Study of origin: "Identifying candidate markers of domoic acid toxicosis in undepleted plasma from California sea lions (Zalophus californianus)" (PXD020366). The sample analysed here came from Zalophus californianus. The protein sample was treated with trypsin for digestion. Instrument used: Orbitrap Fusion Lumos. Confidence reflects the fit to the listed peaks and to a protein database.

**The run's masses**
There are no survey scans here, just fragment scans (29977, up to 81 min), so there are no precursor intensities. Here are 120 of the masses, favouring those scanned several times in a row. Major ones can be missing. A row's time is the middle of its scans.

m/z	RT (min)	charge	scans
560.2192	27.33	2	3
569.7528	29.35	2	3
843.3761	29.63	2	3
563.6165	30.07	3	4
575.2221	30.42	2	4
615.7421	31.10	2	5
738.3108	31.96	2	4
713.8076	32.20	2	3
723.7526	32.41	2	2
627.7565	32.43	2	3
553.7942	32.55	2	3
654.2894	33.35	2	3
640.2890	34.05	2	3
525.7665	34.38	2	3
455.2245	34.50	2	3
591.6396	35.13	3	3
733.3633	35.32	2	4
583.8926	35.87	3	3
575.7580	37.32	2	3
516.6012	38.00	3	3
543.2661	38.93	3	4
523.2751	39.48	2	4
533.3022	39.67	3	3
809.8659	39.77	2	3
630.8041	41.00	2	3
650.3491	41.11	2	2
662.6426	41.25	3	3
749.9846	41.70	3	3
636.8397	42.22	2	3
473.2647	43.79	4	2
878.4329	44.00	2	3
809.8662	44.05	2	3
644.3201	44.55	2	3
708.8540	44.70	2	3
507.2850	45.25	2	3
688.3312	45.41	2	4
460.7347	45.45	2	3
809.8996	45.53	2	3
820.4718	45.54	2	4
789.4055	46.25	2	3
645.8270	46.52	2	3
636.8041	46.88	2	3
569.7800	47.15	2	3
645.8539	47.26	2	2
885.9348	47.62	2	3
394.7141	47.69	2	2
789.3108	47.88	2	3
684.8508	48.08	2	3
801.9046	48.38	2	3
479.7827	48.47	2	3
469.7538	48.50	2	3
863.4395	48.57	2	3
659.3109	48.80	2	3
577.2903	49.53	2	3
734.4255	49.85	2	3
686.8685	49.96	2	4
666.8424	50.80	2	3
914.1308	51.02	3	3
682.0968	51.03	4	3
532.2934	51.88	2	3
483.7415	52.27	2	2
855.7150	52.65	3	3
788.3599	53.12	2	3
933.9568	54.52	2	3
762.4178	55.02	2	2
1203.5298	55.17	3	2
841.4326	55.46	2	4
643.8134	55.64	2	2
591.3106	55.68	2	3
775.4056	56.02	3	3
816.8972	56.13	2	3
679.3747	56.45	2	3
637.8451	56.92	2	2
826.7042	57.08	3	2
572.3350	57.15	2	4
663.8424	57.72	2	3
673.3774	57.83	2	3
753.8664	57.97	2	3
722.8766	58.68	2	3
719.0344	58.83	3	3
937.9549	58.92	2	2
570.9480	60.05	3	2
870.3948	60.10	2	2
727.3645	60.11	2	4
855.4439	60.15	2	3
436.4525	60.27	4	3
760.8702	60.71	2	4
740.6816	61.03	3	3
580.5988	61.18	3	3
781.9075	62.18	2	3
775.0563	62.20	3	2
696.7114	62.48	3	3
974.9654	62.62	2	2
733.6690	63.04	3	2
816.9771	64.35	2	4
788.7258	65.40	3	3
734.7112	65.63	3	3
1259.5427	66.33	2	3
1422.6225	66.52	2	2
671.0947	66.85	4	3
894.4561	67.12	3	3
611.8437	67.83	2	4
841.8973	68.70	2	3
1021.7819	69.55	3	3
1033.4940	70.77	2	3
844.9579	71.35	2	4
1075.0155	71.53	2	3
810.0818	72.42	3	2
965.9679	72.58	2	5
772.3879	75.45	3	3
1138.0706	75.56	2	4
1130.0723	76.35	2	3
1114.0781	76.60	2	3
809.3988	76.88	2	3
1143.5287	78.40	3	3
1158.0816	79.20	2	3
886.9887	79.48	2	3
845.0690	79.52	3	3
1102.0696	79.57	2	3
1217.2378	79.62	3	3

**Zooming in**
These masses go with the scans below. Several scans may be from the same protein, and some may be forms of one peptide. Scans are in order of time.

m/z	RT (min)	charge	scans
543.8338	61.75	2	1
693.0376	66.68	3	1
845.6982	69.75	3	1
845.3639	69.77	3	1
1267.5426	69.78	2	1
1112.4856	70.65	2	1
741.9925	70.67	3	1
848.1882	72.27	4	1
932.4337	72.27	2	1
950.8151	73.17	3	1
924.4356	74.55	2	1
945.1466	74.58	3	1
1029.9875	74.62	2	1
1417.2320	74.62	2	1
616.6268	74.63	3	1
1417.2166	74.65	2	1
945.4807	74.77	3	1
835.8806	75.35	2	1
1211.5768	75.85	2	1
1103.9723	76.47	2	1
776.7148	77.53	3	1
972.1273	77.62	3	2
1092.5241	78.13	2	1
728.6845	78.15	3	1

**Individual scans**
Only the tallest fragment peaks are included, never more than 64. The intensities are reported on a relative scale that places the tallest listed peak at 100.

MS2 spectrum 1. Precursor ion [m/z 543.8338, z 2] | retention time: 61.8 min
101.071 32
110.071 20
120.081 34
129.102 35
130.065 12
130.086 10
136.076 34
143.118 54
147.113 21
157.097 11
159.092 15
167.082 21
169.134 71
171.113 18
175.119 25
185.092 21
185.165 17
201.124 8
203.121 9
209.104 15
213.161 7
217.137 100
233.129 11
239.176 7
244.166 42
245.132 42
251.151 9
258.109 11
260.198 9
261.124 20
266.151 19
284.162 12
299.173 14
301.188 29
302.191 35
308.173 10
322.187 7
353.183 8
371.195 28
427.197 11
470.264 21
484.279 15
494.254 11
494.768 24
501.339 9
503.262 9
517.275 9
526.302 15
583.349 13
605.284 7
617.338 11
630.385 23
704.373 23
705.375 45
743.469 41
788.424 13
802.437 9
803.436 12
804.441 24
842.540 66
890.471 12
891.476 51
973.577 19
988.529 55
Assignment: IMVIEQIIK
Assignment confidence: very high
Other candidates: n/a
Protein: Complement C3 (C3, A0A6J2C6Z1)
Assignments:
147.11  y1
260.20  y2
501.34  y4
630.39  y5
743.47  y6
842.54  y7
973.58  y8
245.13  b2
129.10  y1-H2O
130.09  y1-NH3
217.14  a2
353.18  internal-IEQ-H2O
371.20  internal-IEQ
470.26  internal-VIEQ
484.28  internal-IEQI
101.07  immonium Q

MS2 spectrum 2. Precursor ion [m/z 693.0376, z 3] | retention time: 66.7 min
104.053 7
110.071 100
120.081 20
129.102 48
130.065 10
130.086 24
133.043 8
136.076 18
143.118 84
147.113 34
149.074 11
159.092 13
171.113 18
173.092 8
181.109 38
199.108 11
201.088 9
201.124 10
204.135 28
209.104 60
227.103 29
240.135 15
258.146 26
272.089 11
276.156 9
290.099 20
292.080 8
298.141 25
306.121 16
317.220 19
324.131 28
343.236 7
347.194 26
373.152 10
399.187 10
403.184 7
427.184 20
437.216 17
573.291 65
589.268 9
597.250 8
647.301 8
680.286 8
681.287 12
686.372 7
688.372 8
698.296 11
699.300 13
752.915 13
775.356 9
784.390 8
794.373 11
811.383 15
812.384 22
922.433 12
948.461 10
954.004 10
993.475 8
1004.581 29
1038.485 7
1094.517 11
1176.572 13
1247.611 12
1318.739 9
Assignment: GISSDLWGEKPNISYIIGK
Assignment confidence: high
Other candidates: n/a
Protein: Complement C3 (C3, A0A6J2C6Z1)
Assignments:
147.11  y1
204.14  y2
317.22  y3
1004.58  y9
1318.74  y12
752.92  y13^2
954.00  y17^2
171.11  b2
258.15  b3
573.29  b6
129.10  y1-H2O
130.09  y1-NH3
240.14  b3-H2O
143.12  a2
272.09  internal-SSD-H2O
290.10  internal-SSD
373.15  internal-WGE
403.18  internal-ISSD
688.37  internal-PNISYI
136.08  immonium Y
159.09  immonium W

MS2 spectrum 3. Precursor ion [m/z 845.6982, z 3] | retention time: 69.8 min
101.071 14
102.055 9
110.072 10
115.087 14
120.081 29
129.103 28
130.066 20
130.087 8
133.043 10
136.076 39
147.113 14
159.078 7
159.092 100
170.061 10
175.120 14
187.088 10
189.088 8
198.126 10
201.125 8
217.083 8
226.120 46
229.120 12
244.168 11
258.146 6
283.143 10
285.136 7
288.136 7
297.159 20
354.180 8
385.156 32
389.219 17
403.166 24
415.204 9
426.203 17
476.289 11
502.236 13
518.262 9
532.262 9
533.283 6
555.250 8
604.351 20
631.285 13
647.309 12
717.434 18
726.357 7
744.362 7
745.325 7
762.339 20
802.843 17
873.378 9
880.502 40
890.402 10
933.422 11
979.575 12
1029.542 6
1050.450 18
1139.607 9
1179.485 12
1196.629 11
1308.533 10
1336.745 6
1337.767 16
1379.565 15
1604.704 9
Assignment: DTWVELWPQAEEC[+57.0215]QDEENQK isolated at M+1
Assignment confidence: very high
Other candidates: n/a
Protein: Complement C3 (C3, A0A6J2C6Z1)
Assignments:
147.11  y1
389.22  y3
518.26  y4
647.31  y5
762.34  y6
890.40  y7
1050.45  y8
1179.49  y9
1308.53  y10
1379.57  y11
802.84  y13^2
217.08  b2
403.17  b3
502.24  b4
631.29  b5
744.36  b6
129.10  y1-H2O
130.09  y1-NH3
258.15  y2-NH3
873.38  y7-NH3
385.16  b3-H2O
726.36  b6-H2O
189.09  a2
297.16  internal-PQA
415.20  internal-WVE
426.20  internal-PQAE
555.25  internal-PQAEE
101.07  immonium Q
102.06  immonium E
133.04  immonium C(cam)
159.09  immonium W

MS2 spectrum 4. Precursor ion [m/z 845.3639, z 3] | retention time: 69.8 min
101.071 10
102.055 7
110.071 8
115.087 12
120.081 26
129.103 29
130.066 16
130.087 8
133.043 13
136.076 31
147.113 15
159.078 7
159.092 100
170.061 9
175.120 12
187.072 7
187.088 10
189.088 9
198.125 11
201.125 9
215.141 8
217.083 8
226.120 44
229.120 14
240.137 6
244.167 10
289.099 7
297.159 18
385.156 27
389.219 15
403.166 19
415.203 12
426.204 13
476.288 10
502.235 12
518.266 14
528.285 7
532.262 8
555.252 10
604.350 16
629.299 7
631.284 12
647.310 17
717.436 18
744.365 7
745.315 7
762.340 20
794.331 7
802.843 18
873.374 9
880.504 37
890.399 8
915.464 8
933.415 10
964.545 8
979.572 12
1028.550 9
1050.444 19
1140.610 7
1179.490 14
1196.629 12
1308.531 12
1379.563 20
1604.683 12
Assignment: DTWVELWPQAEEC[+57.0215]QDEENQK
Assignment confidence: very high
Other candidates: n/a
Protein: Complement C3 (C3, A0A6J2C6Z1)
Assignments:
147.11  y1
389.22  y3
518.27  y4
647.31  y5
762.34  y6
890.40  y7
1050.44  y8
1179.49  y9
1308.53  y10
1379.56  y11
1604.68  y13
802.84  y13^2
217.08  b2
403.17  b3
502.24  b4
631.28  b5
744.37  b6
129.10  y1-H2O
130.09  y1-NH3
629.30  y5-H2O
745.32  y6-NH3
873.37  y7-NH3
794.33  y13-NH3^2
385.16  b3-H2O
189.09  a2
297.16  internal-PQA
415.20  internal-WVE
426.20  internal-PQAE
555.25  internal-PQAEE
101.07  immonium Q
102.06  immonium E
133.04  immonium C(cam)
159.09  immonium W

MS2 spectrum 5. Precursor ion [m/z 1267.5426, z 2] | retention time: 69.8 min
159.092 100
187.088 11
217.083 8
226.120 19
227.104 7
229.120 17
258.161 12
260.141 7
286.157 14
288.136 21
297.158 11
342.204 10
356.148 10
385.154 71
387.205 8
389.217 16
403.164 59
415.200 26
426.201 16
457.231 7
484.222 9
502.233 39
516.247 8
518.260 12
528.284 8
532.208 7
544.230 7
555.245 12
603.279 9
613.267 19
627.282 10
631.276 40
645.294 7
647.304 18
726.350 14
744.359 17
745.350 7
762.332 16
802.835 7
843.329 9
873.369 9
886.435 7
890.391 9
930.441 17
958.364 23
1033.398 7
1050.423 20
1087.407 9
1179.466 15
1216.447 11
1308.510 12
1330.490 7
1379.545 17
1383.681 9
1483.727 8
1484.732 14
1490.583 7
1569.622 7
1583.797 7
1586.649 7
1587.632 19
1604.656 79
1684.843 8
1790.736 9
Same neutral mass as scan 4, at another charge and at about the same time. Shared peaks include scan 4's y6, y7, y8, y9, y10, y11, y13 and y13^2.
Assignment: DTWVELWPQAEEC[+57.0215]QDEENQK
Assignment confidence: very high
Other candidates: n/a
Protein: Complement C3 (C3, A0A6J2C6Z1)
Assignments:
389.22  y3
518.26  y4
647.30  y5
762.33  y6
890.39  y7
1050.42  y8
1179.47  y9
1308.51  y10
1379.55  y11
1604.66  y13
802.84  y13^2
1790.74  y14
217.08  b2
403.16  b3
502.23  b4
631.28  b5
744.36  b6
930.44  b7
873.37  y7-NH3
1033.40  y8-NH3
1490.58  y12-NH3
1586.65  y13-H2O
1587.63  y13-NH3
385.15  b3-H2O
484.22  b4-H2O
613.27  b5-H2O
726.35  b6-H2O
603.28  a5
226.12  internal-PQ
229.12  internal-VE
258.16  internal-WV-CO
260.14  internal-TW-CO
286.16  internal-WV
288.14  internal-TW
297.16  internal-PQA
342.20  internal-VEL
387.21  internal-TWV
415.20  internal-WVE
426.20  internal-PQAE
516.25  internal-TWVE
528.28  internal-WVEL
555.25  internal-PQAEE
159.09  immonium W

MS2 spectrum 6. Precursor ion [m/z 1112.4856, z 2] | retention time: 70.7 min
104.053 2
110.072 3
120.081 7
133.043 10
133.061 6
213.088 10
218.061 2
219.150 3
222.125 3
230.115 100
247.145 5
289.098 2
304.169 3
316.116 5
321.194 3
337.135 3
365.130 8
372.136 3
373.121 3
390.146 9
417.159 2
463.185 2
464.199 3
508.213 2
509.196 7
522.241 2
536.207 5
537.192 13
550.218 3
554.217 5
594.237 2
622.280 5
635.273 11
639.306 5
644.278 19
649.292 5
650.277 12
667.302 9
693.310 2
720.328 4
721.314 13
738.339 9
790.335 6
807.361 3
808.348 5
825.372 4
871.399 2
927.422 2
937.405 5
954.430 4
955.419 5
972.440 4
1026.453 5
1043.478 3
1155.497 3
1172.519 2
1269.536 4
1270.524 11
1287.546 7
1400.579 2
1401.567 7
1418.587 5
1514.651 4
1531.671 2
Assignment: QC[+57.0215]QHLASFAEDMIVFGC[+57.0215]PN
Assignment confidence: very high
Other candidates: n/a
Protein: Complement C3 (C3, A0A6J2C6Z1)
Assignments:
133.06  y1
230.12  y2
390.15  y3
594.24  y5
693.31  y6
289.10  b2
417.16  b3
554.22  b4
667.30  b5
738.34  b6
825.37  b7
972.44  b8
1043.48  b9
522.24  b9^2
1172.52  b10
1287.55  b11
644.28  b11^2
1418.59  b12
1531.67  b13
213.09  y2-NH3
372.14  y3-H2O
373.12  y3-NH3
536.21  b4-H2O
537.19  b4-NH3
649.29  b5-H2O
650.28  b5-NH3
720.33  b6-H2O
721.31  b6-NH3
807.36  b7-H2O
808.35  b7-NH3
954.43  b8-H2O
955.42  b8-NH3
1026.45  b9-NH3
1155.50  b10-NH3
1269.54  b11-H2O
1270.52  b11-NH3
635.27  b11-H2O^2
1400.58  b12-H2O
1401.57  b12-NH3
1514.65  b13-NH3
639.31  a5
218.06  internal-GC[+57.0215]
219.15  internal-VF-CO
247.15  internal-VF
304.17  internal-VFG
316.12  internal-AED
365.13  internal-FGC[+57.0215]
463.19  internal-FAED
464.20  internal-VFGC[+57.0215]
104.05  immonium M
110.07  immonium H
120.08  immonium F
133.04  immonium C(cam)

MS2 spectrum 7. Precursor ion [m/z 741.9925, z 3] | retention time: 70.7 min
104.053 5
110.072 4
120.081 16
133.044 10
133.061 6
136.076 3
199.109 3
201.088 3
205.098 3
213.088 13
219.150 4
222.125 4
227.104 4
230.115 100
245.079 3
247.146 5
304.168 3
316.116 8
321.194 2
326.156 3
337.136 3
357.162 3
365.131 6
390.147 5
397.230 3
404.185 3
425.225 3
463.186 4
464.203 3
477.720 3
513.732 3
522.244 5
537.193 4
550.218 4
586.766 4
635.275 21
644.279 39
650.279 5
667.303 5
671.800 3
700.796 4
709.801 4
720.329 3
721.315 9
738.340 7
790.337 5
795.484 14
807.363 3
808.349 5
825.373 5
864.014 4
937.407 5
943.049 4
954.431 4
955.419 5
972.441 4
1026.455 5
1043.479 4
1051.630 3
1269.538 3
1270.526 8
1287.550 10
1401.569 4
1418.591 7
The same neutral mass as scan 6, in a different charge state and at about the same time. The peaks in common include scan 6's b9, b9^2, b11, b11^2, b12, y1, y2 and y3.
Assignment: QC[+57.0215]QHLASFAEDMIVFGC[+57.0215]PN
Assignment confidence: very high
Other candidates: n/a
Protein: Complement C3 (C3, A0A6J2C6Z1)
Assignments:
133.06  y1
230.12  y2
390.15  y3
667.30  b5
738.34  b6
825.37  b7
972.44  b8
1043.48  b9
522.24  b9^2
586.77  b10^2
1287.55  b11
644.28  b11^2
1418.59  b12
709.80  b12^2
213.09  y2-NH3
537.19  b4-NH3
650.28  b5-NH3
720.33  b6-H2O
721.32  b6-NH3
807.36  b7-H2O
808.35  b7-NH3
404.19  b7-H2O^2
954.43  b8-H2O
955.42  b8-NH3
477.72  b8-H2O^2
1026.46  b9-NH3
513.73  b9-NH3^2
1269.54  b11-H2O
1270.53  b11-NH3
635.28  b11-H2O^2
1401.57  b12-NH3
700.80  b12-H2O^2
201.09  internal-AE
205.10  internal-FG
219.15  internal-VF-CO
245.08  internal-ED
247.15  internal-VF
304.17  internal-VFG
316.12  internal-AED
365.13  internal-FGC[+57.0215]
463.19  internal-FAED
464.20  internal-VFGC[+57.0215]
104.05  immonium M
110.07  immonium H
120.08  immonium F
133.04  immonium C(cam)

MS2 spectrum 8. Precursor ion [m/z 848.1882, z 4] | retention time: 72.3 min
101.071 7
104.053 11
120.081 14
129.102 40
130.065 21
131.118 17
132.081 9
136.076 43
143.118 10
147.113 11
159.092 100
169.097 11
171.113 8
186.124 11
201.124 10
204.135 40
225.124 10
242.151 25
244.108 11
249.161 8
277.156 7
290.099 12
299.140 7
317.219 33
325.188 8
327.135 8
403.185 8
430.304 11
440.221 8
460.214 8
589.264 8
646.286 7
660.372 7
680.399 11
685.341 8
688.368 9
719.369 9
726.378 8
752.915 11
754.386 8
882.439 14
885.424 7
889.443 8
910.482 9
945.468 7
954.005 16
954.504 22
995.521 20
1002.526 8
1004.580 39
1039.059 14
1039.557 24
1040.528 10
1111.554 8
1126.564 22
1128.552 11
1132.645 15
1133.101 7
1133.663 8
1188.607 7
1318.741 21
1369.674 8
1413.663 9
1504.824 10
Assignment: LQEGKYYLMWGISSDLWGEKPNISYIIGK isolated at M+1
Assignment confidence: very high
Other candidates: n/a
Protein: Complement C3 (C3, A0A6J2C6Z1)
Assignments:
147.11  y1
204.14  y2
317.22  y3
430.30  y4
680.40  y6
1004.58  y9
1318.74  y12
1504.82  y13
752.92  y13^2
910.48  y16^2
954.01  y17^2
1039.06  y19^2
242.15  b2
719.37  b6
882.44  b7
995.52  b8
1126.56  b9
1369.67  b11
685.34  b11^2
129.10  y1-H2O
186.12  y2-H2O
1188.61  y21-H2O^2
225.12  b2-NH3
143.12  internal-GI-CO
171.11  internal-GI
201.12  internal-IS
244.11  internal-WG
249.16  internal-YL-CO
277.16  internal-YL
290.10  internal-SSD
299.14  internal-YY-CO
325.19  internal-PNI
327.14  internal-YY
403.19  internal-ISSD
440.22  internal-YYL
688.37  internal-PNISYI
101.07  immonium Q
104.05  immonium M
136.08  immonium Y
159.09  immonium W
954.50  y17^2 isotope
1039.56  y19^2 isotope

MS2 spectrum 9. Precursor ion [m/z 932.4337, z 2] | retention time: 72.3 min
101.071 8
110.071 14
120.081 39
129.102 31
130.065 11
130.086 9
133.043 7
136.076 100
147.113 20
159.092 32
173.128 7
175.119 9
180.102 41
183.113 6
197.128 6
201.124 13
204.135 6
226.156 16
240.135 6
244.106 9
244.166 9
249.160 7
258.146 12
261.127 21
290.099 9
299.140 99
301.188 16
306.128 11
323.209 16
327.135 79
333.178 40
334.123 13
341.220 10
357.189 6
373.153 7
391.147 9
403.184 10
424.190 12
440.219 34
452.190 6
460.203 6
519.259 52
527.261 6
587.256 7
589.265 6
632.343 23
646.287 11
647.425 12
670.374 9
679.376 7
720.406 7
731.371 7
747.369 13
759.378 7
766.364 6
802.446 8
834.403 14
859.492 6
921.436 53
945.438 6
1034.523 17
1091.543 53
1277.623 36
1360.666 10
Assignment: YYLM[+15.9949]WGISSDLWGEK
Assignment confidence: very high
Other candidates: n/a
Protein: Complement C3 (C3, A0A6J2C6Z1)
Assignments:
147.11  y1
333.18  y3
519.26  y4
632.34  y5
747.37  y6
834.40  y7
921.44  y8
1034.52  y9
1091.54  y10
1277.62  y11
327.14  b2
440.22  b3
587.26  b4
129.10  y1-H2O
130.09  y1-NH3
258.15  y2-H2O
1360.67  y12-CH4SO
766.36  b6-CH4SO
299.14  a2
173.13  internal-IS-CO
183.11  internal-IS-H2O
201.12  internal-IS
261.13  internal-LM[+15.9949]
290.10  internal-SSD
306.13  internal-M[+15.9949]W-CO
334.12  internal-M[+15.9949]W
373.15  internal-WGE
391.15  internal-M[+15.9949]WG
403.18  internal-ISSD
424.19  internal-YLM[+15.9949]
136.08  immonium Y
159.09  immonium W

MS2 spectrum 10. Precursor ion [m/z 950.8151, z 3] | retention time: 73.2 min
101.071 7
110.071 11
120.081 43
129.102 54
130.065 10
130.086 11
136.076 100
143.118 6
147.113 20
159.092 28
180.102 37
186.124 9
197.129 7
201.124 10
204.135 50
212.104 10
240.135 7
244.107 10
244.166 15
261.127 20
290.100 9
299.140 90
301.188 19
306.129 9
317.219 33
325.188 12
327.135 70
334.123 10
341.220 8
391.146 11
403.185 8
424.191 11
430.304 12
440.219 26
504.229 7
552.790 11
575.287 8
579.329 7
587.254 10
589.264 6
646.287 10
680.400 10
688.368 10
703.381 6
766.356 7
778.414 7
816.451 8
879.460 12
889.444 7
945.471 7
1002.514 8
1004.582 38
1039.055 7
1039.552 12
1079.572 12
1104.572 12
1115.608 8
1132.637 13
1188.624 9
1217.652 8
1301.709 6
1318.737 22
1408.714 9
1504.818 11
Assignment: YYLM[+15.9949]WGISSDLWGEKPNISYIIGK isolated at M+1
Assignment confidence: very high
Other candidates: n/a
Protein: Complement C3 (C3, A0A6J2C6Z1)
Assignments:
147.11  y1
204.14  y2
317.22  y3
430.30  y4
680.40  y6
1004.58  y9
1318.74  y12
1504.82  y13
1039.06  y19^2
327.14  b2
440.22  b3
587.25  b4
129.10  y1-H2O
130.09  y1-NH3
186.12  y2-H2O
1301.71  y12-NH3
766.36  b6-CH4SO
299.14  a2
201.12  internal-IS
212.10  internal-PN
244.11  internal-WG
261.13  internal-LM[+15.9949]
290.10  internal-SSD
306.13  internal-M[+15.9949]W-CO
325.19  internal-PNI
334.12  internal-M[+15.9949]W
391.15  internal-M[+15.9949]WG
403.19  internal-ISSD
424.19  internal-YLM[+15.9949]
504.23  internal-LM[+15.9949]WG
575.29  internal-PNISY
688.37  internal-PNISYI
136.08  immonium Y
159.09  immonium W
1039.55  y19^2 isotope

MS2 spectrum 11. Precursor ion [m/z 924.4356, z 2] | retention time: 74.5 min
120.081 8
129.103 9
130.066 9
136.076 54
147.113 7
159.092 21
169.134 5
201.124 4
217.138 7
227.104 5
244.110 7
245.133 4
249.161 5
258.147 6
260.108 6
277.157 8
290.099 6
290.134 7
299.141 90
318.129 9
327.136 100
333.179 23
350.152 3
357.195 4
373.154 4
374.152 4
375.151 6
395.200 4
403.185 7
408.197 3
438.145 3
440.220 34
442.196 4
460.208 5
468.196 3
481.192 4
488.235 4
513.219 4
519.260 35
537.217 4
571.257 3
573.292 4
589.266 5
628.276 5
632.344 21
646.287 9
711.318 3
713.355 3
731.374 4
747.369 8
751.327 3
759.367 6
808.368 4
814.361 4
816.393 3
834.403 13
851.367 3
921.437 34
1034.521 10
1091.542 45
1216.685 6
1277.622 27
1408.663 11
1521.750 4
Compared with scan 9, the neutral mass is about 16.00 Da lighter. Recurring here: that scan's y4, y5, y6, y7, y8, y9, y10 and y11. Shifted by that mass: scan 9's b4 to 571.26.
Assignment: YYLMWGISSDLWGEK
Assignment confidence: very high
Other candidates: n/a
Protein: Complement C3 (C3, A0A6J2C6Z1)
Assignments:
147.11  y1
333.18  y3
519.26  y4
632.34  y5
747.37  y6
834.40  y7
921.44  y8
1034.52  y9
1091.54  y10
1277.62  y11
1408.66  y12
1521.75  y13
327.14  b2
440.22  b3
571.26  b4
814.36  b6
129.10  y1-H2O
258.15  y2-H2O
816.39  y7-H2O
299.14  a2
201.12  internal-IS
217.14  internal-LM-CO
244.11  internal-WG
245.13  internal-LM
249.16  internal-YL-CO
277.16  internal-YL
290.10  internal-SSD
290.13  internal-MW-CO
318.13  internal-MW
357.20  internal-WGI
373.15  internal-WGE
375.15  internal-MWG
403.19  internal-ISSD
408.20  internal-YLM
488.24  internal-LMWG
136.08  immonium Y
159.09  immonium W

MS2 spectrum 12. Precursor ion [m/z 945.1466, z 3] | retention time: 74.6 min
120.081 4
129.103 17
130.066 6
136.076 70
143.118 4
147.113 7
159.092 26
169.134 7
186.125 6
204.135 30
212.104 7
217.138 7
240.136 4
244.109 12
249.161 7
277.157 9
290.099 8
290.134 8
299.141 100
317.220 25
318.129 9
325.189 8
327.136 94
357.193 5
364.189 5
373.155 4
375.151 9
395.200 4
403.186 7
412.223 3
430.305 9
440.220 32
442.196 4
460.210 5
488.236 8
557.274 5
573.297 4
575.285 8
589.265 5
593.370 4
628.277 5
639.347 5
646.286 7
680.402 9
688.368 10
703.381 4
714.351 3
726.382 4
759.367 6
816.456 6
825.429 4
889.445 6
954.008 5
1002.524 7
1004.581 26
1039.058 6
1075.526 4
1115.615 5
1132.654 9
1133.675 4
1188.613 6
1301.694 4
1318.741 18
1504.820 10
Relative to scan 2, this peptide measures about 756.33 Da heavier. Shared peaks include scan 2's y1, y2, y3, y9, y12 and y17^2.
Assignment: YYLMWGISSDLWGEKPNISYIIGK
Assignment confidence: very high
Other candidates: n/a
Protein: Complement C3 (C3, A0A6J2C6Z1)
Assignments:
147.11  y1
204.14  y2
317.22  y3
430.31  y4
593.37  y5
680.40  y6
1004.58  y9
1318.74  y12
1504.82  y13
954.01  y17^2
1039.06  y19^2
327.14  b2
440.22  b3
129.10  y1-H2O
186.13  y2-H2O
1188.61  y21-H2O^2
299.14  a2
412.22  a3
212.10  internal-PN
244.11  internal-WG
249.16  internal-YL-CO
277.16  internal-YL
290.10  internal-SSD
290.13  internal-MW-CO
318.13  internal-MW
325.19  internal-PNI
357.19  internal-WGI
364.19  internal-ISY
373.16  internal-WGE
375.15  internal-MWG
403.19  internal-ISSD
488.24  internal-LMWG
575.29  internal-PNISY
688.37  internal-PNISYI
136.08  immonium Y
159.09  immonium W

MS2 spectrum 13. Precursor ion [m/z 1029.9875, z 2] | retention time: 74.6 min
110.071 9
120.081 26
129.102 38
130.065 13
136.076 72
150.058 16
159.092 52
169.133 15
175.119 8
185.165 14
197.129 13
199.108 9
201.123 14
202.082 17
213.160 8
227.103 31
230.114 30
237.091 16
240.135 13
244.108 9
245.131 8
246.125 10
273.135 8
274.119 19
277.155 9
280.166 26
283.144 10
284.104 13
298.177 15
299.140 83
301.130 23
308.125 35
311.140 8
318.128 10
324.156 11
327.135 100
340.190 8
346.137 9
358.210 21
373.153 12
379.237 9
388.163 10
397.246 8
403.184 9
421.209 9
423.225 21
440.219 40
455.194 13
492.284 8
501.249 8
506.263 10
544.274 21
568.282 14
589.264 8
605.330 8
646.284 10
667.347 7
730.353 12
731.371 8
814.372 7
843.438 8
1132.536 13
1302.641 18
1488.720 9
Against scan 11, this peptide measures about 211.10 Da heavier. Recurring here: that scan's b2 and b3. Moved by the same mass: scan 11's y1 to 358.21 (y3 here), y3 to 544.27 (y5 here), y4 to 730.35 (y6 here), y5 to 843.44 (y7 here), y8 to 1132.54 (y10 here).
Assignment: YYLMWGISSDLWGEKPN
Assignment confidence: very high
Other candidates: n/a
Protein: Complement C3 (C3, A0A6J2C6Z1)
Assignments:
230.11  y2
358.21  y3
544.27  y5
730.35  y6
843.44  y7
1132.54  y10
1302.64  y12
1488.72  y13
327.14  b2
440.22  b3
299.14  a2
201.12  internal-IS
244.11  internal-WG
245.13  internal-LM
277.16  internal-YL
318.13  internal-MW
373.15  internal-WGE
403.18  internal-ISSD
501.25  internal-WGEK
136.08  immonium Y
159.09  immonium W

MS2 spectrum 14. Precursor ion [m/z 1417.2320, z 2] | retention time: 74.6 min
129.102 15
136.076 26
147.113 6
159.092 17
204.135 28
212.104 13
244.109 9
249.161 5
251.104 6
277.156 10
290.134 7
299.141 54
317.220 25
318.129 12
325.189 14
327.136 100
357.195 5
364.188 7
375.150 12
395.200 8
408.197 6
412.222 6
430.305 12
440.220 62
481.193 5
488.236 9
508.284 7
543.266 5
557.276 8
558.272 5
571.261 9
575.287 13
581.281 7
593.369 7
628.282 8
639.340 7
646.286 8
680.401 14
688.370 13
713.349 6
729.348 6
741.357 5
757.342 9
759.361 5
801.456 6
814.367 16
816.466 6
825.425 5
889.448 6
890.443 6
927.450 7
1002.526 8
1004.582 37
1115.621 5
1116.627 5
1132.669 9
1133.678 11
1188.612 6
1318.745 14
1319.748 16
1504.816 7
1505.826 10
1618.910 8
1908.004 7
The same neutral mass as scan 12, in a different charge state and at about the same time. The peaks in common include that scan's y2, y3, y4, y5, y6, y9, y12 and y13.
Assignment: YYLMWGISSDLWGEKPNISYIIGK
Assignment confidence: high
Other candidates: n/a
Protein: Complement C3 (C3, A0A6J2C6Z1)
Assignments:
147.11  y1
204.14  y2
317.22  y3
430.31  y4
593.37  y5
680.40  y6
1004.58  y9
1132.67  y10
1318.75  y12
1504.82  y13
327.14  b2
440.22  b3
571.26  b4
757.34  b5
814.37  b6
927.45  b7
129.10  y1-H2O
1188.61  y21-H2O^2
299.14  a2
412.22  a3
543.27  a4
729.35  a5
212.10  internal-PN
244.11  internal-WG
249.16  internal-YL-CO
251.10  internal-SY
277.16  internal-YL
290.13  internal-MW-CO
318.13  internal-MW
325.19  internal-PNI
357.20  internal-WGI
364.19  internal-ISY
375.15  internal-MWG
408.20  internal-YLM
488.24  internal-LMWG
575.29  internal-PNISY
688.37  internal-PNISYI
136.08  immonium Y
159.09  immonium W
1133.68  y10 isotope
1319.75  y12 isotope
1505.83  y13 isotope

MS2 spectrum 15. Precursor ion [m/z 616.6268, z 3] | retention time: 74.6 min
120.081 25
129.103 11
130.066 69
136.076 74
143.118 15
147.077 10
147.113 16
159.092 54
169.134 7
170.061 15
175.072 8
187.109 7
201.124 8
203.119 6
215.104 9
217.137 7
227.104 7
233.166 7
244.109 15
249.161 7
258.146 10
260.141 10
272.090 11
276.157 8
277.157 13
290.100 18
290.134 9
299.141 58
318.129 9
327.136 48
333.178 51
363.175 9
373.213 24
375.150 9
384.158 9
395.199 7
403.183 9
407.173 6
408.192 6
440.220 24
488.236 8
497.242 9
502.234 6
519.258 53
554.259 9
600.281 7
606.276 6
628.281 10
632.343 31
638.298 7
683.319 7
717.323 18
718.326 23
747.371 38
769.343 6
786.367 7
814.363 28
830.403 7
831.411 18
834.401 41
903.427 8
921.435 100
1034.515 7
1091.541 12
Same neutral mass as scan 11, at another charge and at about the same time. The peaks in common include scan 11's y3, y4, y5, y6, y7, y8, y9 and y10.
Assignment: YYLMWGISSDLWGEK
Assignment confidence: very high
Other candidates: n/a
Protein: Complement C3 (C3, A0A6J2C6Z1)
Assignments:
147.11  y1
276.16  y2
333.18  y3
519.26  y4
632.34  y5
747.37  y6
834.40  y7
921.44  y8
1034.52  y9
1091.54  y10
327.14  b2
440.22  b3
814.36  b6
129.10  y1-H2O
258.15  y2-H2O
502.23  y4-NH3
903.43  y8-H2O
299.14  a2
786.37  a6
147.08  internal-SS-CO
175.07  internal-SS
201.12  internal-IS
244.11  internal-WG
249.16  internal-YL-CO
272.09  internal-SSD-H2O
277.16  internal-YL
290.10  internal-SSD
290.13  internal-MW-CO
318.13  internal-MW
375.15  internal-MWG
403.18  internal-ISSD
488.24  internal-LMWG
136.08  immonium Y
159.09  immonium W

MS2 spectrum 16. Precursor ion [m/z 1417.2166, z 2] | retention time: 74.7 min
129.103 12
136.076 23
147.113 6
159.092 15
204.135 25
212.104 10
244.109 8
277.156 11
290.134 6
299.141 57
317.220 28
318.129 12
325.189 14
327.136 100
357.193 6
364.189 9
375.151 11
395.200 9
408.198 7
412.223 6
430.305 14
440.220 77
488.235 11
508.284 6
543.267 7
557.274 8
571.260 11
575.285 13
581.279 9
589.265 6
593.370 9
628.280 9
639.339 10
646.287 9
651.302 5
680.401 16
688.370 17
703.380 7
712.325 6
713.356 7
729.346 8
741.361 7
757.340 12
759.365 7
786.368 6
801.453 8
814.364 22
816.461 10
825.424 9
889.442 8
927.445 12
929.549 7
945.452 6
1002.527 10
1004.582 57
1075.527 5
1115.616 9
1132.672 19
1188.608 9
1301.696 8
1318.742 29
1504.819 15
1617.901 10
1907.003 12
Same neutral mass as scan 12, at another charge and at about the same time. Shared peaks include that scan's y2, y3, y4, y5, y6, y9, y12 and y13.
Assignment: YYLMWGISSDLWGEKPNISYIIGK
Assignment confidence: very high
Other candidates: n/a
Protein: Complement C3 (C3, A0A6J2C6Z1)
Assignments:
147.11  y1
204.14  y2
317.22  y3
430.31  y4
593.37  y5
680.40  y6
1004.58  y9
1132.67  y10
1318.74  y12
1504.82  y13
1617.90  y14
1907.00  y17
327.14  b2
440.22  b3
571.26  b4
757.34  b5
814.36  b6
927.45  b7
129.10  y1-H2O
1188.61  y21-H2O^2
299.14  a2
412.22  a3
543.27  a4
729.35  a5
786.37  a6
212.10  internal-PN
244.11  internal-WG
277.16  internal-YL
290.13  internal-MW-CO
318.13  internal-MW
325.19  internal-PNI
357.19  internal-WGI
364.19  internal-ISY
375.15  internal-MWG
408.20  internal-YLM
488.24  internal-LMWG
575.29  internal-PNISY
688.37  internal-PNISYI
136.08  immonium Y
159.09  immonium W

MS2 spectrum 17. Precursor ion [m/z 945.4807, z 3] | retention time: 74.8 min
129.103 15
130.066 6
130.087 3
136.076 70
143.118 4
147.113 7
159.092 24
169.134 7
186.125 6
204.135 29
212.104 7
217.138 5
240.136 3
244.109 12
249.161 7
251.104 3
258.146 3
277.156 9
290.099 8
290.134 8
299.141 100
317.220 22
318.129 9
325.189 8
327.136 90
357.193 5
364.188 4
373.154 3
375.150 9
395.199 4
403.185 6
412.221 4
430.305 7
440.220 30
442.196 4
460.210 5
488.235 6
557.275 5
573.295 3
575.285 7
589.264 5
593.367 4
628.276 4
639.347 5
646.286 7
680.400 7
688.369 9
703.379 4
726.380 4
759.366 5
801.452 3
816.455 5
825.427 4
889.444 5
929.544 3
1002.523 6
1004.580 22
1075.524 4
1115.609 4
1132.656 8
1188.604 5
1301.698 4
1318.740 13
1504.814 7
Assignment: YYLMWGISSDLWGEKPNISYIIGK isolated at M+1
Assignment confidence: very high
Other candidates: n/a
Protein: Complement C3 (C3, A0A6J2C6Z1)
Assignments:
147.11  y1
204.14  y2
317.22  y3
430.31  y4
593.37  y5
680.40  y6
1004.58  y9
1318.74  y12
1504.81  y13
327.14  b2
440.22  b3
129.10  y1-H2O
130.09  y1-NH3
186.13  y2-H2O
1188.60  y21-H2O^2
299.14  a2
412.22  a3
212.10  internal-PN
240.14  internal-EK-H2O
244.11  internal-WG
249.16  internal-YL-CO
251.10  internal-SY
258.15  internal-EK
277.16  internal-YL
290.10  internal-SSD
290.13  internal-MW-CO
318.13  internal-MW
325.19  internal-PNI
357.19  internal-WGI
364.19  internal-ISY
373.15  internal-WGE
375.15  internal-MWG
403.19  internal-ISSD
488.24  internal-LMWG
575.29  internal-PNISY
688.37  internal-PNISYI
136.08  immonium Y
159.09  immonium W

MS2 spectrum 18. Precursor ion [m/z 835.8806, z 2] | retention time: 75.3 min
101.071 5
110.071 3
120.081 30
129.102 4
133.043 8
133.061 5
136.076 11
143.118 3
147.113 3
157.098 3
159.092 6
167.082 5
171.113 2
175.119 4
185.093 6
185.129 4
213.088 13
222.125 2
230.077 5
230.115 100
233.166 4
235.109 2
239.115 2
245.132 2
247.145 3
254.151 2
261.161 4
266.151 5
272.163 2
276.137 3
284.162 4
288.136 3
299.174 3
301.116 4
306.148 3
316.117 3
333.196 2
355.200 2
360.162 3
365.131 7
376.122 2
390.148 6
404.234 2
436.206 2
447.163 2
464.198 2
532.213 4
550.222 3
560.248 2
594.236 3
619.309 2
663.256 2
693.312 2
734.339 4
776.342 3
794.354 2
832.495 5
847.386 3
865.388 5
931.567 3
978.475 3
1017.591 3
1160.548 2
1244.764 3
Against scan 7, this peptide measures about 553.21 Da lighter. The peaks in common include that scan's y1, y2 and y3. Shifted by that mass: that scan's b6 to 185.13 (b2 here), b7 to 272.16 (b3 here), b11 to 734.34 (b7 here), b12 to 865.39 (b8 here).
Assignment: LASFAEDMIVFGC[+57.0215]PN
Assignment confidence: very high
Other candidates: n/a
Protein: Complement C3 (C3, A0A6J2C6Z1)
Assignments:
133.06  y1
230.12  y2
390.15  y3
447.16  y4
594.24  y5
693.31  y6
185.13  b2
272.16  b3
619.31  b6
734.34  b7
865.39  b8
978.48  b9
213.09  y2-NH3
254.15  b3-H2O
235.11  internal-SF
245.13  internal-MI
247.15  internal-VF
288.14  internal-ASF-H2O
306.15  internal-ASF
316.12  internal-AED
360.16  internal-DMI
365.13  internal-FGC[+57.0215]
376.12  internal-EDM
464.20  internal-VFGC[+57.0215]
120.08  immonium F
133.04  immonium C(cam)

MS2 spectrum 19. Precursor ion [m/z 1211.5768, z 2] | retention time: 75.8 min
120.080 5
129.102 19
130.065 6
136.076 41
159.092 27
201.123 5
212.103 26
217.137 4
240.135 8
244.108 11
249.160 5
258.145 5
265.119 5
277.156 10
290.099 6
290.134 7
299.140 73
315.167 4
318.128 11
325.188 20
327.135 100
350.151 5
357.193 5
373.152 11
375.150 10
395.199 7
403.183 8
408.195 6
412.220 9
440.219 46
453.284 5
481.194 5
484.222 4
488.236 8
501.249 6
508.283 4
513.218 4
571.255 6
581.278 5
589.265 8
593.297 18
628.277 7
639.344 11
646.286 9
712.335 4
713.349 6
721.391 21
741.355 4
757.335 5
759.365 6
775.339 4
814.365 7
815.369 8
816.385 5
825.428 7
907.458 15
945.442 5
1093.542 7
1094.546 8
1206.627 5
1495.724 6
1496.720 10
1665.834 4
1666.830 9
Compared with scan 13, this peptide measures about 363.18 Da heavier. The peaks in common include scan 13's b2 and b3. Shifted by that mass: scan 13's y2 to 593.30 (y5 here), y3 to 721.39 (y6 here), y5 to 907.46 (y8 here), y6 to 1093.54 (y9 here), y7 to 1206.63 (y10 here).
Assignment: YYLMWGISSDLWGEKPNISY
Assignment confidence: very high
Other candidates: n/a
Protein: Complement C3 (C3, A0A6J2C6Z1)
Assignments:
593.30  y5
721.39  y6
907.46  y8
1093.54  y9
1206.63  y10
1495.72  y13
1665.83  y15
327.14  b2
440.22  b3
571.26  b4
757.34  b5
814.37  b6
299.14  a2
412.22  a3
201.12  internal-IS
212.10  internal-PN
240.14  internal-EK-H2O
244.11  internal-WG
249.16  internal-YL-CO
258.15  internal-EK
277.16  internal-YL
290.10  internal-SSD
290.13  internal-MW-CO
315.17  internal-GEK
318.13  internal-MW
325.19  internal-PNI
357.19  internal-WGI
373.15  internal-WGE
375.15  internal-MWG
403.18  internal-ISSD
408.20  internal-YLM
453.28  internal-KPNI
488.24  internal-LMWG
501.25  internal-WGEK
136.08  immonium Y
159.09  immonium W
1094.55  y9 isotope
1496.72  y13 isotope

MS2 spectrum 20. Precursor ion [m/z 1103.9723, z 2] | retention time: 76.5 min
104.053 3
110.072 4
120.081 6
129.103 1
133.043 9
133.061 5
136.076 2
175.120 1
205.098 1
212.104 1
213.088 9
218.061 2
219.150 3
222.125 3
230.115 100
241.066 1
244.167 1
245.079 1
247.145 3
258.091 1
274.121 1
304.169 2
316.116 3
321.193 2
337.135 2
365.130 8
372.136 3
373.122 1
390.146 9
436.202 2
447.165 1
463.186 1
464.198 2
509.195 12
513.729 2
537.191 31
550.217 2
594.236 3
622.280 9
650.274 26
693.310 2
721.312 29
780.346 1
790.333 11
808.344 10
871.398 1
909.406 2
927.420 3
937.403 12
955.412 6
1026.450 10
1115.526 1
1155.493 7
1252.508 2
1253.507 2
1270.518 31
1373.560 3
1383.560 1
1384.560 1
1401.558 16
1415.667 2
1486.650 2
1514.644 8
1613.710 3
Compared with scan 7, this peptide measures about 17.03 Da lighter. Shared peaks include scan 7's y1, y2 and y3. Moved by the same mass: that scan's b5 to 650.27, b6 to 721.31, b7 to 808.34, b8 to 955.41, b9 to 1026.45.
Assignment: [-17.0265]-QC[+57.0215]QHLASFAEDMIVFGC[+57.0215]PN
Assignment confidence: very high
Other candidates: n/a
Protein: Complement C3 (C3, A0A6J2C6Z1)
Assignments:
133.06  y1
230.12  y2
390.15  y3
447.17  y4
594.24  y5
693.31  y6
1486.65  y13
537.19  b4
650.27  b5
721.31  b6
808.34  b7
955.41  b8
1026.45  b9
513.73  b9^2
1155.49  b10
1270.52  b11
1401.56  b12
1514.64  b13
1613.71  b14
909.41  b16^2
212.10  y2-H2O
213.09  y2-NH3
373.12  y3-NH3
790.33  b7-H2O
937.40  b8-H2O
1252.51  b11-H2O
1383.56  b12-H2O
372.14  a3
509.20  a4
622.28  a5
780.35  a7
927.42  a8
1373.56  a12
205.10  internal-FG
218.06  internal-GC[+57.0215]
219.15  internal-VF-CO
245.08  internal-ED
247.15  internal-VF
258.09  internal-C[+57.0215]P
304.17  internal-VFG
316.12  internal-AED
365.13  internal-FGC[+57.0215]
463.19  internal-FAED
464.20  internal-VFGC[+57.0215]
104.05  immonium M
110.07  immonium H
120.08  immonium F
133.04  immonium C(cam)
1253.51  b11-H2O isotope
1384.56  b12-H2O isotope

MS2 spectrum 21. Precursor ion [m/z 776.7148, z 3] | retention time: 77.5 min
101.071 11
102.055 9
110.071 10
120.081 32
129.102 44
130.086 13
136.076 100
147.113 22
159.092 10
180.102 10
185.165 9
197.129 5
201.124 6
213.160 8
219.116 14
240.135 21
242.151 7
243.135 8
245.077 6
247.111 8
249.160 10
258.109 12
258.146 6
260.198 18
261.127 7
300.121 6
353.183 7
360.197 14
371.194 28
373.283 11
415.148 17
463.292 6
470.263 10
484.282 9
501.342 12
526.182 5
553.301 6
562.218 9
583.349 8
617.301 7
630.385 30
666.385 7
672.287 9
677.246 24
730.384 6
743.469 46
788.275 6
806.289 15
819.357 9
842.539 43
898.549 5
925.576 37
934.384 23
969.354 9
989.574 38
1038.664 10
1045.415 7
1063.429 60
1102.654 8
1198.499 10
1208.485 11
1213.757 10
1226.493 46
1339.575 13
Relative to scan 1, the neutral mass is about 1241.47 Da heavier. Recurring here: scan 1's y1, y2, y4, y5, y6 and y7.
Assignment: KEPSDDFDEYIM[+15.9949]VIEQIIK
Assignment confidence: very high
Other candidates: n/a
Protein: Complement C3 (C3, A0A6J2C6Z1)
Assignments:
147.11  y1
260.20  y2
373.28  y3
501.34  y4
630.39  y5
743.47  y6
842.54  y7
989.57  y8
1102.65  y9
258.15  b2
672.29  b6
819.36  b7
934.38  b8
1063.43  b9
1226.49  b10
1339.58  b11
129.10  y1-H2O
130.09  y1-NH3
925.58  y8-CH4SO
1038.66  y9-CH4SO
240.14  b2-H2O
1045.42  b9-H2O
1208.49  b10-H2O
1198.50  a10
185.17  internal-VI-CO
213.16  internal-VI
219.12  internal-M[+15.9949]V-CO
242.15  internal-QI
243.14  internal-IE
245.08  internal-DE
247.11  internal-M[+15.9949]V
258.11  internal-EQ
261.13  internal-IM[+15.9949]
300.12  internal-PSD
353.18  internal-IEQ-H2O
360.20  internal-IM[+15.9949]V
371.19  internal-IEQ
415.15  internal-PSDD
470.26  internal-VIEQ
484.28  internal-IEQI
562.22  internal-PSDDF
677.25  internal-PSDDFD
101.07  immonium Q
102.06  immonium E
120.08  immonium F
136.08  immonium Y

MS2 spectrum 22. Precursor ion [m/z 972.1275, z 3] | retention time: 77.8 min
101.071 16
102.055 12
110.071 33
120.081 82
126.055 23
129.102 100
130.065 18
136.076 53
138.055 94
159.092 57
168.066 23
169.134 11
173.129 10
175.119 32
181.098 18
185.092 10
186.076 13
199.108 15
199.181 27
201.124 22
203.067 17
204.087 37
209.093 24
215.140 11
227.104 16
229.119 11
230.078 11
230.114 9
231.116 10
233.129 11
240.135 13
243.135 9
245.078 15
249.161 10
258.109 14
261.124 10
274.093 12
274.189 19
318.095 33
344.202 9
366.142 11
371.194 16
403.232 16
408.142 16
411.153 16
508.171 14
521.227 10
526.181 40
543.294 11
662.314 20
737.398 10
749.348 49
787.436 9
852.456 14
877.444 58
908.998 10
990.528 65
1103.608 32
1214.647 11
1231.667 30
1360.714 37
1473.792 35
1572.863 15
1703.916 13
Assignment: EPSDDFDEYIMVIEQIIKSGSDEVR
Assignment confidence: very high
Other candidates: n/a
Protein: Complement C3 (C3, A0A6J2C6Z1)
Assignments:
175.12  y1
274.19  y2
403.23  y3
662.31  y6
749.35  y7
877.44  y8
990.53  y9
1103.61  y10
1231.67  y11
1360.71  y12
1473.79  y13
737.40  y13^2
1572.86  y14
1703.92  y15
852.46  y15^2
909.00  y16^2
227.10  b2
1214.65  y11-NH3
209.09  b2-H2O
411.15  b4-H2O
526.18  b5-H2O
102.06  a1
199.11  a2
185.09  internal-PS
201.12  internal-EV-CO
203.07  internal-SD
215.14  internal-IE-CO
229.12  internal-EV
230.11  internal-EQ-CO
231.12  internal-MV
243.14  internal-IE
245.08  internal-DE
258.11  internal-EQ
318.10  internal-SDD
344.20  internal-IMV
371.19  internal-IEQ
408.14  internal-DEY
521.23  internal-DEYI
101.07  immonium Q
120.08  immonium F
136.08  immonium Y

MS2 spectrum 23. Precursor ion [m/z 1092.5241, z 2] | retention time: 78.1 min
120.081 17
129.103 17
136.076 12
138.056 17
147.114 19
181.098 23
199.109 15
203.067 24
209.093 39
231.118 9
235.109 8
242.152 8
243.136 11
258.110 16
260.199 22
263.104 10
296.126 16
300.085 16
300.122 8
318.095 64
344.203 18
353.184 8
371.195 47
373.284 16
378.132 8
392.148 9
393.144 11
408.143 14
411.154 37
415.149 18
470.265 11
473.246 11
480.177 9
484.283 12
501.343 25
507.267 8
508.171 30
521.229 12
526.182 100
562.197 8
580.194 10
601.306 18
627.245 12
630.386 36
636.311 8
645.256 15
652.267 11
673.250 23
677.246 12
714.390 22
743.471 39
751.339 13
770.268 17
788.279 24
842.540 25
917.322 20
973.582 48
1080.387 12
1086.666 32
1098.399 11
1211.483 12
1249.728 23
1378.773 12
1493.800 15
Against scan 22, this peptide measures about 730.33 Da lighter. Moved by the same mass: that scan's y8 to 147.11 (y1 here), y9 to 260.20 (y2 here), y10 to 373.28 (y3 here), y11 to 501.34 (y4 here), y12 to 630.39 (y5 here).
Assignment: EPSDDFDEYIMVIEQIIK
Assignment confidence: very high
Other candidates: n/a
Protein: Complement C3 (C3, A0A6J2C6Z1)
Assignments:
147.11  y1
260.20  y2
373.28  y3
501.34  y4
630.39  y5
743.47  y6
842.54  y7
973.58  y8
1086.67  y9
1249.73  y10
1378.77  y11
1493.80  y12
1098.40  b9
1211.48  b10
129.10  y1-H2O
209.09  b2-H2O
296.13  b3-H2O
411.15  b4-H2O
526.18  b5-H2O
673.25  b6-H2O
788.28  b7-H2O
917.32  b8-H2O
1080.39  b9-H2O
199.11  a2
203.07  internal-SD
231.12  internal-MV
235.11  internal-DF-CO
242.15  internal-QI
243.14  internal-IE
258.11  internal-EQ
263.10  internal-DF
300.09  internal-SDD-H2O
300.12  internal-PSD
318.10  internal-SDD
344.20  internal-IMV
353.18  internal-IEQ-H2O
371.20  internal-IEQ
378.13  internal-DDF
392.15  internal-FDE
408.14  internal-DEY
415.15  internal-PSDD
470.27  internal-VIEQ
473.25  internal-MVIE
484.28  internal-IEQI
507.27  internal-YIMV
521.23  internal-DEYI
677.25  internal-PSDDFD
120.08  immonium F
136.08  immonium Y

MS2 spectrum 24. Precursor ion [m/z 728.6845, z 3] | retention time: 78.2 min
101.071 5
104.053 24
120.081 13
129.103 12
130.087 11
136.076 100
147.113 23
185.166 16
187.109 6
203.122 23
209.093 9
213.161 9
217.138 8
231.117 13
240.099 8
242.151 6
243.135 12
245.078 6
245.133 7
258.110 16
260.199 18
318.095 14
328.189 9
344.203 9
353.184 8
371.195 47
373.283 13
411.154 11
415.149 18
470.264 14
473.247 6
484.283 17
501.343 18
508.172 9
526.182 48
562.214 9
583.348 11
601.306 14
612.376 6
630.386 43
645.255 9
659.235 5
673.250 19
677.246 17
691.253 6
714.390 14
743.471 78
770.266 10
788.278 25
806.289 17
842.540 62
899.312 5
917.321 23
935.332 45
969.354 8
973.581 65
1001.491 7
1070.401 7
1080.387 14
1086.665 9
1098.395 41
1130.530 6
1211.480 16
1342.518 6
The same neutral mass as scan 23, at another charge and at about the same time. Recurring here: scan 23's y2, y3, y4, y5, y6, y7, y8 and y9.
Assignment: EPSDDFDEYIMVIEQIIK
Assignment confidence: very high
Other candidates: n/a
Protein: Complement C3 (C3, A0A6J2C6Z1)
Assignments:
147.11  y1
260.20  y2
373.28  y3
501.34  y4
630.39  y5
743.47  y6
842.54  y7
973.58  y8
1086.67  y9
806.29  b7
935.33  b8
1098.40  b9
1211.48  b10
1342.52  b11
129.10  y1-H2O
130.09  y1-NH3
612.38  y5-H2O
209.09  b2-H2O
411.15  b4-H2O
526.18  b5-H2O
673.25  b6-H2O
788.28  b7-H2O
917.32  b8-H2O
1080.39  b9-H2O
1070.40  a9
185.17  internal-VI-CO
203.12  internal-MV-CO
213.16  internal-VI
217.14  internal-IM-CO
231.12  internal-MV
240.10  internal-EQ-H2O
242.15  internal-QI
243.14  internal-IE
245.08  internal-DE
245.13  internal-IM
258.11  internal-EQ
318.10  internal-SDD
344.20  internal-IMV
353.18  internal-IEQ-H2O
371.20  internal-IEQ
415.15  internal-PSDD
470.26  internal-VIEQ
473.25  internal-MVIE
484.28  internal-IEQI
562.21  internal-PSDDF
677.25  internal-PSDDFD
101.07  immonium Q
104.05  immonium M
120.08  immonium F
136.08  immonium Y

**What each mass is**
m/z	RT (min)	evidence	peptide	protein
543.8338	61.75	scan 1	IMVIEQIIK	Complement C3 (A0A6J2C6Z1)
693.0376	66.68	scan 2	GISSDLWGEKPNISYIIGK	Complement C3 (A0A6J2C6Z1)
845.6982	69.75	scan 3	DTWVELWPQAEEC[+57.0215]QDEENQK isolated at M+1	Complement C3 (A0A6J2C6Z1)
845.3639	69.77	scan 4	DTWVELWPQAEEC[+57.0215]QDEENQK	Complement C3 (A0A6J2C6Z1)
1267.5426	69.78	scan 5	DTWVELWPQAEEC[+57.0215]QDEENQK	Complement C3 (A0A6J2C6Z1)
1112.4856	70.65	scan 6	QC[+57.0215]QHLASFAEDMIVFGC[+57.0215]PN	Complement C3 (A0A6J2C6Z1)
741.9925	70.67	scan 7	QC[+57.0215]QHLASFAEDMIVFGC[+57.0215]PN	Complement C3 (A0A6J2C6Z1)
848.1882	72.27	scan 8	LQEGKYYLMWGISSDLWGEKPNISYIIGK isolated at M+1	Complement C3 (A0A6J2C6Z1)
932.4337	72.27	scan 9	YYLM[+15.9949]WGISSDLWGEK	Complement C3 (A0A6J2C6Z1)
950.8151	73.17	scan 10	YYLM[+15.9949]WGISSDLWGEKPNISYIIGK isolated at M+1	Complement C3 (A0A6J2C6Z1)
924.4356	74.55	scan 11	YYLMWGISSDLWGEK	Complement C3 (A0A6J2C6Z1)
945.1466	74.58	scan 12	YYLMWGISSDLWGEKPNISYIIGK	Complement C3 (A0A6J2C6Z1)
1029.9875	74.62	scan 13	YYLMWGISSDLWGEKPN	Complement C3 (A0A6J2C6Z1)
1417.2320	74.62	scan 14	YYLMWGISSDLWGEKPNISYIIGK	Complement C3 (A0A6J2C6Z1)
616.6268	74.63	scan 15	YYLMWGISSDLWGEK	Complement C3 (A0A6J2C6Z1)
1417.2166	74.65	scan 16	YYLMWGISSDLWGEKPNISYIIGK	Complement C3 (A0A6J2C6Z1)
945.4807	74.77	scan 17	YYLMWGISSDLWGEKPNISYIIGK isolated at M+1	Complement C3 (A0A6J2C6Z1)
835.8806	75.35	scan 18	LASFAEDMIVFGC[+57.0215]PN	Complement C3 (A0A6J2C6Z1)
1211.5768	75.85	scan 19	YYLMWGISSDLWGEKPNISY	Complement C3 (A0A6J2C6Z1)
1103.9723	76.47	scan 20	[-17.0265]-QC[+57.0215]QHLASFAEDMIVFGC[+57.0215]PN	Complement C3 (A0A6J2C6Z1)
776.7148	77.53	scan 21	KEPSDDFDEYIM[+15.9949]VIEQIIK	Complement C3 (A0A6J2C6Z1)
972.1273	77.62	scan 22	EPSDDFDEYIMVIEQIIKSGSDEVR	Complement C3 (A0A6J2C6Z1)
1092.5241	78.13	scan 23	EPSDDFDEYIMVIEQIIK	Complement C3 (A0A6J2C6Z1)
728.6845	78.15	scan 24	EPSDDFDEYIMVIEQIIK	Complement C3 (A0A6J2C6Z1)

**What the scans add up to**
- Scans 1, 2, 3, 4, 5, 6, 7, 8, 9, 10, 11, 12, 13, 14, 15, 16, 17, 18, 19, 20, 21, 22, 23 and 24: 13 peptides of Complement C3 (C3, A0A6J2C6Z1). These scans cover residues 1550-1575 and 1594-1661 of its 1661 residues.